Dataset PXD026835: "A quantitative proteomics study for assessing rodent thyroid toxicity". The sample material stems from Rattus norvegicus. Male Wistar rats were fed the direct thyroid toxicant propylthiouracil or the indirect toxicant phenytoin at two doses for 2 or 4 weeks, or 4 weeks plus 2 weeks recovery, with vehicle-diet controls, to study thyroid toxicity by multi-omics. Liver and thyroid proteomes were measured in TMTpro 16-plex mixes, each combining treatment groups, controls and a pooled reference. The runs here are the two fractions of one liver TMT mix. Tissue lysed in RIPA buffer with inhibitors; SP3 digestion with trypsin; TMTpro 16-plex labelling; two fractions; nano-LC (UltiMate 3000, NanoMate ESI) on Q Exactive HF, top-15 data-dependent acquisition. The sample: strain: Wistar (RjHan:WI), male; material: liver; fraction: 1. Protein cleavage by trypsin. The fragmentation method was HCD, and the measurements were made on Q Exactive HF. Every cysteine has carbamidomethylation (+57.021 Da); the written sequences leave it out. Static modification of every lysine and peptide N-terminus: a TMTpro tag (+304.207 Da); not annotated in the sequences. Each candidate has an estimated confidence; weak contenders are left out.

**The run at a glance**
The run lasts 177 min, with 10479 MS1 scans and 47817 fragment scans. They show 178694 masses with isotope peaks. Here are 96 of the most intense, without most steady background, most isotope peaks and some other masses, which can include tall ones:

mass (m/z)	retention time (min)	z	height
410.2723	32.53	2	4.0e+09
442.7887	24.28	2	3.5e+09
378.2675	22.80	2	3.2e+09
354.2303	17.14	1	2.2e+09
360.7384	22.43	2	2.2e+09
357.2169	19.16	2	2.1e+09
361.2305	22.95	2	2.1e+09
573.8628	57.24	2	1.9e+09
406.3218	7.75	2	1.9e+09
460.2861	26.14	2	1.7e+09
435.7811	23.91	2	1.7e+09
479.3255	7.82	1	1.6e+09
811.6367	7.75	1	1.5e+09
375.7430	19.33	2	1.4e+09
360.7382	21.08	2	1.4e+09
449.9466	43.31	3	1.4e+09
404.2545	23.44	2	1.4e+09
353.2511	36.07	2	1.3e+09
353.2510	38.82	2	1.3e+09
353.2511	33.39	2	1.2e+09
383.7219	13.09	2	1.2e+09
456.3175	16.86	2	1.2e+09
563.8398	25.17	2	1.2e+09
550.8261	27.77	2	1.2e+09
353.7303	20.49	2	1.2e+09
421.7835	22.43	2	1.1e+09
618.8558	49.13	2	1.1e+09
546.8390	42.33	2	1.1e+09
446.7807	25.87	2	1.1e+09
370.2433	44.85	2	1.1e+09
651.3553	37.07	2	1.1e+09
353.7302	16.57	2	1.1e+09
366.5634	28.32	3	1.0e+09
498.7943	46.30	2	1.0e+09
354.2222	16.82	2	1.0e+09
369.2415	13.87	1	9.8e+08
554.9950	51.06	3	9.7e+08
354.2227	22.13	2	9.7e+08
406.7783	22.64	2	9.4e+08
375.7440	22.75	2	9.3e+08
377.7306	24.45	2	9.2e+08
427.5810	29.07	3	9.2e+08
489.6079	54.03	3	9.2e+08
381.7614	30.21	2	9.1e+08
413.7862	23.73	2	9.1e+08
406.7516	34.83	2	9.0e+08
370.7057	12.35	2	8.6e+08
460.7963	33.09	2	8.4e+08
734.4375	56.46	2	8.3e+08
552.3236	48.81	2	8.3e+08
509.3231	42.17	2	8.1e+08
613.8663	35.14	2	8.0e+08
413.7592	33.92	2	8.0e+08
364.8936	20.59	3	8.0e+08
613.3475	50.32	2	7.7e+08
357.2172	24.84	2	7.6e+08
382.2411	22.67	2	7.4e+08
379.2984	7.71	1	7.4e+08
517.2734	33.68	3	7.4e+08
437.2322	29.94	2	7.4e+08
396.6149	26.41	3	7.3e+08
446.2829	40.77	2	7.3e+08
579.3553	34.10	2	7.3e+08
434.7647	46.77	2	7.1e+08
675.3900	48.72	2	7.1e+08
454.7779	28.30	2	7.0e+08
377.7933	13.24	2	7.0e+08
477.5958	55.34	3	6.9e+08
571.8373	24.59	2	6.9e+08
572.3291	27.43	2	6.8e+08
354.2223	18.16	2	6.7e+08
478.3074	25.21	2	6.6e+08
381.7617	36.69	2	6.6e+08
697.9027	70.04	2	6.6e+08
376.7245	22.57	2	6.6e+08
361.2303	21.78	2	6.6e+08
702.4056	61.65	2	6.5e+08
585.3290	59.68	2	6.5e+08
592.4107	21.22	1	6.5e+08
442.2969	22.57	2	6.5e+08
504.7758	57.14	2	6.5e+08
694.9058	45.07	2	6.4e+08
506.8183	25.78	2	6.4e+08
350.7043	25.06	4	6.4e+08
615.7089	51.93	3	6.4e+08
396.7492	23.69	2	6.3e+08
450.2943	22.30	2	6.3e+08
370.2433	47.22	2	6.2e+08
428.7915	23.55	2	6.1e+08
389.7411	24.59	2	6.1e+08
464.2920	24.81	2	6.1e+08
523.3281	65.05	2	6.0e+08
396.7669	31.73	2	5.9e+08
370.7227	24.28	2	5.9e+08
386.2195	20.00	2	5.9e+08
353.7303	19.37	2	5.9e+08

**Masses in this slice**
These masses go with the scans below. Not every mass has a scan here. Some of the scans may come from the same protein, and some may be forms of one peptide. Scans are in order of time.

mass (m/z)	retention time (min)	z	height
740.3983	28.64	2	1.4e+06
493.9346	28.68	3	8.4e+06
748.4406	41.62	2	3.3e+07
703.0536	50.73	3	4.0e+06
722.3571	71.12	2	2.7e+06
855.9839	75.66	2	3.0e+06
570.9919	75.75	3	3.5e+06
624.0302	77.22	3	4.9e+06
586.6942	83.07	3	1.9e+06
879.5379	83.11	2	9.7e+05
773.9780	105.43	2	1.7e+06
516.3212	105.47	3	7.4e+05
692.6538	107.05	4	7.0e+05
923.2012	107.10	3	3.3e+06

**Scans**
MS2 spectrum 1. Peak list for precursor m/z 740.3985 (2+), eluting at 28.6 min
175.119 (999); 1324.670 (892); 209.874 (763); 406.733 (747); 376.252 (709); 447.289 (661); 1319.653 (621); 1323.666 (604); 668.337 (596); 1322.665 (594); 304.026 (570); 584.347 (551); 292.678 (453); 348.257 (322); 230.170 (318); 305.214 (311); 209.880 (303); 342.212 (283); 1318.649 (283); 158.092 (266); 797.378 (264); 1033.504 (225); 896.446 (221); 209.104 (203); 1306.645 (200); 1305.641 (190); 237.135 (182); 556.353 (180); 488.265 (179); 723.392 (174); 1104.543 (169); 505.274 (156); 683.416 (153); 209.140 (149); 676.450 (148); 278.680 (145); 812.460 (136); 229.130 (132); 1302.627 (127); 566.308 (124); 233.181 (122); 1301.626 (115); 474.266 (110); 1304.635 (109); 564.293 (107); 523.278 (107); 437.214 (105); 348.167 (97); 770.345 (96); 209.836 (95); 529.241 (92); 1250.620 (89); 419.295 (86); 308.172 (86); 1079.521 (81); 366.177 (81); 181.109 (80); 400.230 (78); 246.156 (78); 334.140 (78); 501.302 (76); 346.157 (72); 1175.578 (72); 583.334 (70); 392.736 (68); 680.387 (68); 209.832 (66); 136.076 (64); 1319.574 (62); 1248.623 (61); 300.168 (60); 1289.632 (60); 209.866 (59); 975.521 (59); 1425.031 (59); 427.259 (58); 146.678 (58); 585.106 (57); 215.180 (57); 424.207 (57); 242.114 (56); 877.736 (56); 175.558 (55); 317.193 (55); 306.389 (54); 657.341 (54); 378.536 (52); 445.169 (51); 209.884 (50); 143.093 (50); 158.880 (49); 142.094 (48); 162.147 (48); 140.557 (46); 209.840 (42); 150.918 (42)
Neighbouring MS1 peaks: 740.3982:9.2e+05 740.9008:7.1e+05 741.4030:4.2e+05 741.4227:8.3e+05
Proposed peptide: AAHVEYSTAAR
Confidence: very strong
Not ruled out: -
From: Elongation factor Tu, mitochondrial (Tufm, P85834)
Ion assignments:
  136.076 imm. Y
  158.092 y1-NH3
  175.119 y1
  229.130 y2-NH3
  246.156 y2
  300.168 y3-NH3
  305.214 cleaved tag
  308.172 internal-AHV
  317.193 y3
  348.167 internal-HVE-H2O
  348.257 a1
  366.177 internal-HVE
  376.252 b1
  400.230 y4-H2O
  406.733 b5(2+)
  419.295 a2
  437.214 internal-AHVE
  447.289 b2
  488.265 b6(2+)
  505.274 y5
  529.241 internal-HVEY
  556.353 a3
  584.347 b3
  668.337 y6
  683.416 b4
  797.378 y7
  812.460 b5
  896.446 y8
  975.521 b6
  1033.504 y9
  1104.543 y10

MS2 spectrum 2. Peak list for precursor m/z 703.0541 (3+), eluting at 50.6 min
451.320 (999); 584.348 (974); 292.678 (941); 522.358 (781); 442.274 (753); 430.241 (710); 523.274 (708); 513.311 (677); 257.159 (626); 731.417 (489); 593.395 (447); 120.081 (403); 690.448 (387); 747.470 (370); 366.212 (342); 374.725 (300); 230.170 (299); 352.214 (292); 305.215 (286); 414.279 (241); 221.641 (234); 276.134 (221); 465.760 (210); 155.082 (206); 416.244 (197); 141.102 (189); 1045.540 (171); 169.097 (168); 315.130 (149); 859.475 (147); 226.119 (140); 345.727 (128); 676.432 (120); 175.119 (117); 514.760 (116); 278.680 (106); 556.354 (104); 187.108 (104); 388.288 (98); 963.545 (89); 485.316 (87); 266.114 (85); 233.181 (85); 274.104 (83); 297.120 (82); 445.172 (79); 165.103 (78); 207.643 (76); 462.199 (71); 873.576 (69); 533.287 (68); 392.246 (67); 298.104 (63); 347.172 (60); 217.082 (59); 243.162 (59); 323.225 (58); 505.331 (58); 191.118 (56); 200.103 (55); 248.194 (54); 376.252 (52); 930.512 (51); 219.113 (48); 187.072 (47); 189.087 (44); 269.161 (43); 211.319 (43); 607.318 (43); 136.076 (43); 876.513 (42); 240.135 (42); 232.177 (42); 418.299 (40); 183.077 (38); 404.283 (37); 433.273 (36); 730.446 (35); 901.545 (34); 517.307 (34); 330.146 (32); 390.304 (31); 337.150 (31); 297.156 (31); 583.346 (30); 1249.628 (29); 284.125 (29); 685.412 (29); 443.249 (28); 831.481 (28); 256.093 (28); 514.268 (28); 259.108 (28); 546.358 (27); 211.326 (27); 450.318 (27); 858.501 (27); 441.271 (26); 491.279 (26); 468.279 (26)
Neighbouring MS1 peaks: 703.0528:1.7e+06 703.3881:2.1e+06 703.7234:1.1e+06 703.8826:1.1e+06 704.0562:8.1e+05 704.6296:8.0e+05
Proposed peptide: HAAFQADVSEGPAAK
Confidence: very strong
Not ruled out: -
From: (3R)-3-hydroxyacyl-CoA dehydrogenase (Hsd17b8, Q6MGB5)
Ion assignments:
  120.081 imm. F
  141.102 internal-PA-CO
  155.082 internal-GP
  169.097 internal-PA
  187.072 internal-AD
  187.108 internal-VS
  189.087 internal-SE-CO
  191.118 internal-AF-CO
  200.103 internal-QA
  217.082 internal-SE
  219.113 internal-AF
  221.641 b1(2+)
  226.119 internal-GPA
  240.135 internal-PAA
  256.093 internal-SEG-H2O
  257.159 b2(2+)
  266.114 internal-EGP-H2O
  274.104 internal-SEG
  276.134 internal-FQ
  284.125 internal-EGP
  292.678 b3(2+)
  297.156 internal-GPAA
  305.215 cleaved tag
  315.130 internal-QAD
  345.727 y4(2+)
  347.172 internal-AFQ
  366.212 b4(2+)
  414.279 a1
  430.241 b5(2+)
  442.274 b1
  451.320 y1
  462.199 internal-FQAD
  465.760 b6(2+)
  485.316 a2
  505.331 y2-NH3
  513.311 b2
  514.268 b7-H2O(2+)
  514.760 b7-NH3(2+)
  522.358 y2
  523.274 b7(2+)
  556.354 a3
  584.348 b3
  593.395 y3
  607.318 b9-H2O(2+)
  690.448 y4
  730.446 y5-NH3
  731.417 b4
  747.470 y5
  831.481 a5
  858.501 y6-H2O
  859.475 b5
  876.513 y6
  930.512 b6
  963.545 y7
  1045.540 b7

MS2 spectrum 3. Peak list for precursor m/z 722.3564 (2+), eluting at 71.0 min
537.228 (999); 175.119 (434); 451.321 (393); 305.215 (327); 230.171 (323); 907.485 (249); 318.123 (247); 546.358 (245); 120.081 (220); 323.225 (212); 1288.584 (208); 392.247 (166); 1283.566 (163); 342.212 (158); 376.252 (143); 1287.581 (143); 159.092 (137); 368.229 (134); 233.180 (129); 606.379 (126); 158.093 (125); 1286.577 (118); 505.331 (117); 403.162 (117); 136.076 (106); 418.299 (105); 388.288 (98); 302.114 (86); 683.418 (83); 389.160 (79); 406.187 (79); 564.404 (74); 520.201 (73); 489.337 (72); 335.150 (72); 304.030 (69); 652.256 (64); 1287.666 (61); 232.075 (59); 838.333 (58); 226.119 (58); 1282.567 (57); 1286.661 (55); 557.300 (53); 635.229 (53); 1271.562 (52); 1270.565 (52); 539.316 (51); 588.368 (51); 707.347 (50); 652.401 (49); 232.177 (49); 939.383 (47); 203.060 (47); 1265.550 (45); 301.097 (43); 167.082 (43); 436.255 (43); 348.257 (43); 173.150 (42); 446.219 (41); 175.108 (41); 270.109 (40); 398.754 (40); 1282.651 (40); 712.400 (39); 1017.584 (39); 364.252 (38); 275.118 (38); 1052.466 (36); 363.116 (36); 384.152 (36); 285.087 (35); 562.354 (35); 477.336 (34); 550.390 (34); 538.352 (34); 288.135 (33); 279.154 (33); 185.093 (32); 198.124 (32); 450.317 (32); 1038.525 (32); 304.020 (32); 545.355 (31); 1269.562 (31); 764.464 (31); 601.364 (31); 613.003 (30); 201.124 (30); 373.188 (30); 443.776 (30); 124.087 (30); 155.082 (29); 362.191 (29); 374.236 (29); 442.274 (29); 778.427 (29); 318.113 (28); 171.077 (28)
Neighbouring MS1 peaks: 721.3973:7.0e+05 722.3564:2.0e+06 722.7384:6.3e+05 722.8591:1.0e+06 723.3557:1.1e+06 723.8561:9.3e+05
Proposed peptide: SLTWDMACR
Confidence: very strong
Not ruled out: -
From: Elongation factor Tu, mitochondrial (Tufm, P85834)
Ion assignments:
  158.093 y1-NH3
  159.092 imm. W
  175.119 y1
  305.215 cleaved tag
  318.113 internal-DMA
  318.123 y2-NH3
  335.150 y2
  363.116 internal-MAC
  364.252 a1
  389.160 y3-NH3
  392.247 b1
  403.162 internal-TWD
  406.187 y3
  477.336 a2
  505.331 b2
  520.201 y4-NH3
  537.228 y4
  588.368 b3-H2O
  606.379 b3
  635.229 y5-NH3
  652.256 y5
  838.333 y6
  907.485 b5
  939.383 y7
  1038.525 b6
  1052.466 y8

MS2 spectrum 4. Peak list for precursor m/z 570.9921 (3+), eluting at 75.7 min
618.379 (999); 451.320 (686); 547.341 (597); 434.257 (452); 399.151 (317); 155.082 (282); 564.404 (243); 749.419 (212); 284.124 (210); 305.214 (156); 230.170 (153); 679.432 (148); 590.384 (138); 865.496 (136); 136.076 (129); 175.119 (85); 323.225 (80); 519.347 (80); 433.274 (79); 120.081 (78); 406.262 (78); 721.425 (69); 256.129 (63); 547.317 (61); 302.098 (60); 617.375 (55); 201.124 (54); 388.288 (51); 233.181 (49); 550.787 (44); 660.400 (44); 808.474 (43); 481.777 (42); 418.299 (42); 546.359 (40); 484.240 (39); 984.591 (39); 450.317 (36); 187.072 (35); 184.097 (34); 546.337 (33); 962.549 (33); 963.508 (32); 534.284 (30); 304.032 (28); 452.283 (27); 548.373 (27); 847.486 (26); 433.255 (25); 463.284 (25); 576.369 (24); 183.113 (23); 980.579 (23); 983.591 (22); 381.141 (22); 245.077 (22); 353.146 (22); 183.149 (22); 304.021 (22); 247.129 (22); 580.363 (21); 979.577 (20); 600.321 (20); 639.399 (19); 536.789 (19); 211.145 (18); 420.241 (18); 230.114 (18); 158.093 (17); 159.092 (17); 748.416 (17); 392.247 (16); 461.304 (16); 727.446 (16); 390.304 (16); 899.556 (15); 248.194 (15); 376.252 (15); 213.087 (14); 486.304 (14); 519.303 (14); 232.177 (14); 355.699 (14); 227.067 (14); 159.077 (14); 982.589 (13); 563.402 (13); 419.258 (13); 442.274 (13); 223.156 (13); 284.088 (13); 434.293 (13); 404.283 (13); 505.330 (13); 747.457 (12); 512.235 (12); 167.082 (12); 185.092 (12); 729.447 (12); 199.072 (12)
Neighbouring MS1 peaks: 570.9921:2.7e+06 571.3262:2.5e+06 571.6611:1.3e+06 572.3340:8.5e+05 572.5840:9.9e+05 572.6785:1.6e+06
Proposed peptide: ELAMPGEDLK
Confidence: very strong
Not ruled out: -
From: Elongation factor Tu, mitochondrial (Tufm, P85834)
Ion assignments:
  155.082 internal-PG
  159.077 internal-GE-CO
  187.072 internal-GE
  227.067 internal-ED-H2O
  245.077 internal-ED
  284.088 internal-GED-H2O
  284.124 internal-PGE
  302.098 internal-GED
  305.214 cleaved tag
  399.151 internal-PGED
  406.262 a1
  433.255 y5(2+)
  434.257 b1
  434.293 y1-NH3
  451.320 y1
  481.777 y6(2+)
  512.235 internal-PGEDL
  519.347 a2
  547.341 b2
  564.404 y2
  590.384 a3
  618.379 b3
  679.432 y3
  721.425 a4
  749.419 b4
  808.474 y4
  847.486 y5-H2O
  865.496 y5
  962.549 y6

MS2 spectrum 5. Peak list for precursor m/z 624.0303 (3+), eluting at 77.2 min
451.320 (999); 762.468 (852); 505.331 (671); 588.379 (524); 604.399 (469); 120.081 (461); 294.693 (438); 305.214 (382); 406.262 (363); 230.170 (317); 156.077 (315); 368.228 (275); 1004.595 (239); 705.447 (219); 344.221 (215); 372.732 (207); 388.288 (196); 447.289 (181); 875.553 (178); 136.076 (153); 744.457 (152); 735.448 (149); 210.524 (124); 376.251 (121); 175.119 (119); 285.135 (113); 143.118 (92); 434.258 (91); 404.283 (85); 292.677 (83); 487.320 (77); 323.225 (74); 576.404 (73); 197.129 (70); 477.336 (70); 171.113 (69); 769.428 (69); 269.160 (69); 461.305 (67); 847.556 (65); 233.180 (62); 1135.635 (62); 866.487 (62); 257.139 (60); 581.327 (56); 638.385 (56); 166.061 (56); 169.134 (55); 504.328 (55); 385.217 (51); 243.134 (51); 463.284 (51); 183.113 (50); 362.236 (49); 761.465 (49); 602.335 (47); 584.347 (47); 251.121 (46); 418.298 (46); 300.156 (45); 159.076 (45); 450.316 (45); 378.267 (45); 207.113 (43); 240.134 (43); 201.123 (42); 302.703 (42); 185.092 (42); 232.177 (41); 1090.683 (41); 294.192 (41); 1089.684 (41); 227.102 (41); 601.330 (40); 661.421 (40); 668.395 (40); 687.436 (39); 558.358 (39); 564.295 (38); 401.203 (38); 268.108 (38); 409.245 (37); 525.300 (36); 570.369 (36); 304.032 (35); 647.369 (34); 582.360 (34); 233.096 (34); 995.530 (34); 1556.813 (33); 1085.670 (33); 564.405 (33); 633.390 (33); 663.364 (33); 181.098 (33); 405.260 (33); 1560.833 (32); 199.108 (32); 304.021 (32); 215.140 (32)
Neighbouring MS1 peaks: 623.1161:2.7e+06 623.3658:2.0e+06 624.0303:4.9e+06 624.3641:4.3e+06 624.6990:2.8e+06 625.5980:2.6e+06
Proposed peptide: TVVTGIEMFHK
Confidence: very strong
Not ruled out: -
From: Elongation factor Tu, mitochondrial (Tufm, P85834)
Ion assignments:
  120.081 imm. F
  143.118 internal-GI-CO
  159.076 internal-TG
  171.113 internal-GI
  183.113 internal-VT-H2O
  201.123 internal-VT
  215.140 internal-IE-CO
  243.134 internal-IE
  257.139 internal-FH-CO
  285.135 internal-FH
  294.693 y2(2+)
  300.156 internal-GIE
  305.214 cleaved tag
  368.228 y3(2+)
  378.267 a1
  401.203 internal-TGIE
  406.262 b1
  451.320 y1
  477.336 a2
  487.320 b2-H2O
  505.331 b2
  570.369 y2-H2O
  576.404 a3
  588.379 y2
  604.399 b3
  687.436 b4-H2O
  705.447 b4
  735.448 y3
  744.457 b5-H2O
  762.468 b5
  847.556 a6
  866.487 y4
  875.553 b6
  995.530 y5
  1004.595 b7
  1135.635 b8

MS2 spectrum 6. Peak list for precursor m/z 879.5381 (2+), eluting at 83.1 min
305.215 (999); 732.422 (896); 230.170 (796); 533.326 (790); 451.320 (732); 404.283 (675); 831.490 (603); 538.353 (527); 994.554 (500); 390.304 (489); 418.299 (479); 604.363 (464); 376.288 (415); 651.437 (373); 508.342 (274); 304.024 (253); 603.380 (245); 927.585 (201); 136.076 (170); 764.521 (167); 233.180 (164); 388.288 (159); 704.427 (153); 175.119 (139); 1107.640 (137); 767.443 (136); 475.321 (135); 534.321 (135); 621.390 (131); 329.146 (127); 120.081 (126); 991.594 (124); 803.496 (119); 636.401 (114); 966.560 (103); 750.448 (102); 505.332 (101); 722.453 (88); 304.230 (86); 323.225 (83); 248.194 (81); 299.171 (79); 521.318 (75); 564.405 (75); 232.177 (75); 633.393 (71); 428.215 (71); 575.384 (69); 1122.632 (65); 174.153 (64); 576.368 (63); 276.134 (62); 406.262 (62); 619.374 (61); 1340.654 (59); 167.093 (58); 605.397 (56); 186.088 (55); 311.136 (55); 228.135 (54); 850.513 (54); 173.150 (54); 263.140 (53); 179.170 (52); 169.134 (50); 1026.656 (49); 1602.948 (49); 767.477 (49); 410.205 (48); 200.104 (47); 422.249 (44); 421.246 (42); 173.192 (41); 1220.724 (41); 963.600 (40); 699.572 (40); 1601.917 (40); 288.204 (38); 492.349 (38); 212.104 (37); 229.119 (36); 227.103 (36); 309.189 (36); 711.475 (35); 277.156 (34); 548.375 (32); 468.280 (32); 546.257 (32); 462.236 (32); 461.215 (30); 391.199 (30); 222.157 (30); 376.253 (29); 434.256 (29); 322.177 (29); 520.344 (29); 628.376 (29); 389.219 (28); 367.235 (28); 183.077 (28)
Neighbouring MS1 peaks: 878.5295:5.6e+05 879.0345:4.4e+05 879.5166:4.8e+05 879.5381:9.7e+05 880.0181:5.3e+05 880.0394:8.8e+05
Proposed peptide: VEAQVYILSK
Confidence: very strong
Not ruled out: -
From: Elongation factor Tu, mitochondrial (Tufm, P85834)
Ion assignments:
  136.076 imm. Y
  200.104 internal-AQ
  228.135 internal-QV
  263.140 internal-VY
  277.156 internal-YI
  299.171 internal-AQV
  305.215 cleaved tag
  311.136 internal-EAQ-H2O
  329.146 internal-EAQ
  376.288 a1
  391.199 internal-QVY
  404.283 b1
  428.215 internal-EAQV
  451.320 y1
  462.236 internal-AQVY
  505.332 a2
  520.344 y2-H2O
  533.326 b2
  538.353 y2
  576.368 a3
  604.363 b3
  651.437 y3
  704.427 a4
  732.422 b4
  764.521 y4
  803.496 a5
  831.490 b5
  927.585 y5
  966.560 a6
  994.554 b6
  1026.656 y6
  1107.640 b7
  1220.724 b8

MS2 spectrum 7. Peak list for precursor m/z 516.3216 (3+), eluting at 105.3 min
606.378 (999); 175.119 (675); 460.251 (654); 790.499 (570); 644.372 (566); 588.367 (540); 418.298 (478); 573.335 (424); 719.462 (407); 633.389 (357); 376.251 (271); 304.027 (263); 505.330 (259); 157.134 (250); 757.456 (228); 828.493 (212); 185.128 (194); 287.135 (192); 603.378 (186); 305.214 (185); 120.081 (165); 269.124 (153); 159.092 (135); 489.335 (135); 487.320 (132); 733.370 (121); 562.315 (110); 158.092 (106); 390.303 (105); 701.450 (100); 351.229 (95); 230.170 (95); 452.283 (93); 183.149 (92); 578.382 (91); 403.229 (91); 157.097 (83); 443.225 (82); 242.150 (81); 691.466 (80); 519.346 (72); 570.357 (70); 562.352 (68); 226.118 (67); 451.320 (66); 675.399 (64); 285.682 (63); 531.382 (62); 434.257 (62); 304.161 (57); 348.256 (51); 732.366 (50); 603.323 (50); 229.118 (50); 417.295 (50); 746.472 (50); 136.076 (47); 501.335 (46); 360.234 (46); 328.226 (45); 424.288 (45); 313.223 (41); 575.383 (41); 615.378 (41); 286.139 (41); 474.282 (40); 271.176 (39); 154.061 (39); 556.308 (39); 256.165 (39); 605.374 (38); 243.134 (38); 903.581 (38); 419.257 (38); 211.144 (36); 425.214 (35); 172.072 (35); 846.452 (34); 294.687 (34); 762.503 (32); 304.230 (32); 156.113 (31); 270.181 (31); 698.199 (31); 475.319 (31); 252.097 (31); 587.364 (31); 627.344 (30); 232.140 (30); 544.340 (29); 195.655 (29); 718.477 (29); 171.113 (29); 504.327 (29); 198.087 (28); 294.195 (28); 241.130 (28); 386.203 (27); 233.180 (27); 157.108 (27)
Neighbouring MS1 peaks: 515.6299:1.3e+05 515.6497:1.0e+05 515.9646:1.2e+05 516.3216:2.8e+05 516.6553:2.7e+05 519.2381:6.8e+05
Proposed peptide: LSTIALALGVER
Confidence: very strong
Not ruled out: -
From: Protein phosphatase 2 scaffold subunit A alpha (Ppp2r1a, A0ABK0M661)
Ion assignments:
  157.097 internal-GV
  157.108 y1-H2O
  157.134 internal-IA-CO
  158.092 y1-NH3
  171.113 internal-LG
  175.119 y1
  185.128 internal-IA
  229.118 internal-VE
  242.150 internal-ALG
  256.165 internal-ALA
  270.181 internal-LGV
  286.139 internal-GVE
  287.135 y2-NH3
  304.161 y2
  305.214 cleaved tag
  386.203 y3-NH3
  390.303 a1
  403.229 y3
  418.298 b1
  443.225 y4-NH3
  460.251 y4
  487.320 b2-H2O
  505.330 b2
  556.308 y5-NH3
  573.335 y5
  578.382 a3
  588.367 b3-H2O
  606.378 b3
  627.344 y6-NH3
  644.372 y6
  691.466 a4
  701.450 b4-H2O
  719.462 b4
  757.456 y7
  762.503 a5
  790.499 b5
  828.493 y8
  903.581 b6

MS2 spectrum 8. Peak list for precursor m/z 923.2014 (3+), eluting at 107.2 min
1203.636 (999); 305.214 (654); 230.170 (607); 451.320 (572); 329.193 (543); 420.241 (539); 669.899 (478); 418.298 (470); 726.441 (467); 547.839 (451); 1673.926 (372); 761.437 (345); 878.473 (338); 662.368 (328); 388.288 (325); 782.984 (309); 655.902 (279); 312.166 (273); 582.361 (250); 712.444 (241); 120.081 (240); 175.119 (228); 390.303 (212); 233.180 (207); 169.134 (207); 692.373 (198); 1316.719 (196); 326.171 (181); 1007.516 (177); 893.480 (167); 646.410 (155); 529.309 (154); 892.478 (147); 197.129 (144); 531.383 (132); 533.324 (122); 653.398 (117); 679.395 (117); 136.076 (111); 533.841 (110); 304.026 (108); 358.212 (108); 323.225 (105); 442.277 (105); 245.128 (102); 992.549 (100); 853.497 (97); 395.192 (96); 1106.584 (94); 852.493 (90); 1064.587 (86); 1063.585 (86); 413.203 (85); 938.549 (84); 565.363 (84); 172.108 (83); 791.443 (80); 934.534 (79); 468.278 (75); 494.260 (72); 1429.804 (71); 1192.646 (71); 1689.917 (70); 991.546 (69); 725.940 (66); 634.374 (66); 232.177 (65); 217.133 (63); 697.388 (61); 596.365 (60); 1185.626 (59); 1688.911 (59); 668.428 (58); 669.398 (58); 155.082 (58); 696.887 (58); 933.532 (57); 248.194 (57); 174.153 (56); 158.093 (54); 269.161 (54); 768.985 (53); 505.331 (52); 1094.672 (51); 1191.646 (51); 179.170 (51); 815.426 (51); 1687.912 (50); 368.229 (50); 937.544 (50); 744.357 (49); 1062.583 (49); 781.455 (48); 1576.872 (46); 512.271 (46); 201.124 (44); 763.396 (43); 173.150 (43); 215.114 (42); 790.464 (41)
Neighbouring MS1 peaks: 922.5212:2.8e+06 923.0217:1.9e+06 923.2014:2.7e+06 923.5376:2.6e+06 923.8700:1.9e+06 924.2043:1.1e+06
Proposed peptide: DLEKPFLLPVESVYSIPGR
Confidence: very strong
Not ruled out: -
From: Elongation factor Tu, mitochondrial (Tufm, P85834)
Ion assignments:
  120.081 imm. F
  136.076 imm. Y
  155.082 internal-PG
  158.093 y1-NH3
  169.134 internal-PV-CO
  175.119 y1
  197.129 internal-PV
  201.124 internal-SI
  215.114 y2-NH3
  217.133 internal-PF-CO
  245.128 internal-PF
  305.214 cleaved tag
  312.166 y3-NH3
  326.171 internal-PVE
  329.193 y3
  358.212 internal-PFL
  413.203 internal-PVES
  420.241 b1
  442.277 y4
  505.331 a2
  512.271 internal-PVESV
  529.309 y5
  533.324 b2
  547.839 b4(2+)
  596.365 b5(2+)
  634.374 a3
  662.368 b3
  669.899 b6(2+)
  692.373 y6
  726.441 b7(2+)
  782.984 b8(2+)
  791.443 y7
  878.473 y8
  1007.516 y9
  1094.672 b4
  1106.584 y10
  1185.626 y11-H2O
  1203.636 y11
  1316.719 y12
  1429.804 y13
  1576.872 y14
  1673.926 y15

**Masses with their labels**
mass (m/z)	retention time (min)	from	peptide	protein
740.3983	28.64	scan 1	AAHVEYSTAAR	Tufm
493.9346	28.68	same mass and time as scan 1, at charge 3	AAHVEYSTAAR	Tufm
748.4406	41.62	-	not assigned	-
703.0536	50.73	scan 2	HAAFQADVSEGPAAK	Hsd17b8
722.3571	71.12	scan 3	SLTWDMACR	Tufm
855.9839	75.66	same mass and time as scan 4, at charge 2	ELAMPGEDLK	Tufm
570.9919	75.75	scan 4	ELAMPGEDLK	Tufm
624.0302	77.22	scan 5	TVVTGIEMFHK	Tufm
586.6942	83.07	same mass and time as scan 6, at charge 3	VEAQVYILSK	Tufm
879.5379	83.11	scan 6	VEAQVYILSK	Tufm
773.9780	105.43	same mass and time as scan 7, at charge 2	LSTIALALGVER	Ppp2r1a
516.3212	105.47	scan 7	LSTIALALGVER	Ppp2r1a
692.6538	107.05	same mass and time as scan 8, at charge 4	DLEKPFLLPVESVYSIPGR	Tufm
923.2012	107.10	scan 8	DLEKPFLLPVESVYSIPGR	Tufm

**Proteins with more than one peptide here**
- Scans 1, 3, 4, 5, 6 and 8: 6 peptides of Elongation factor Tu, mitochondrial (Tufm, P85834). These scans cover residues 110-120, 253-271, 301-311, 352-361, 380-388 and 396-405 of its 452 residues.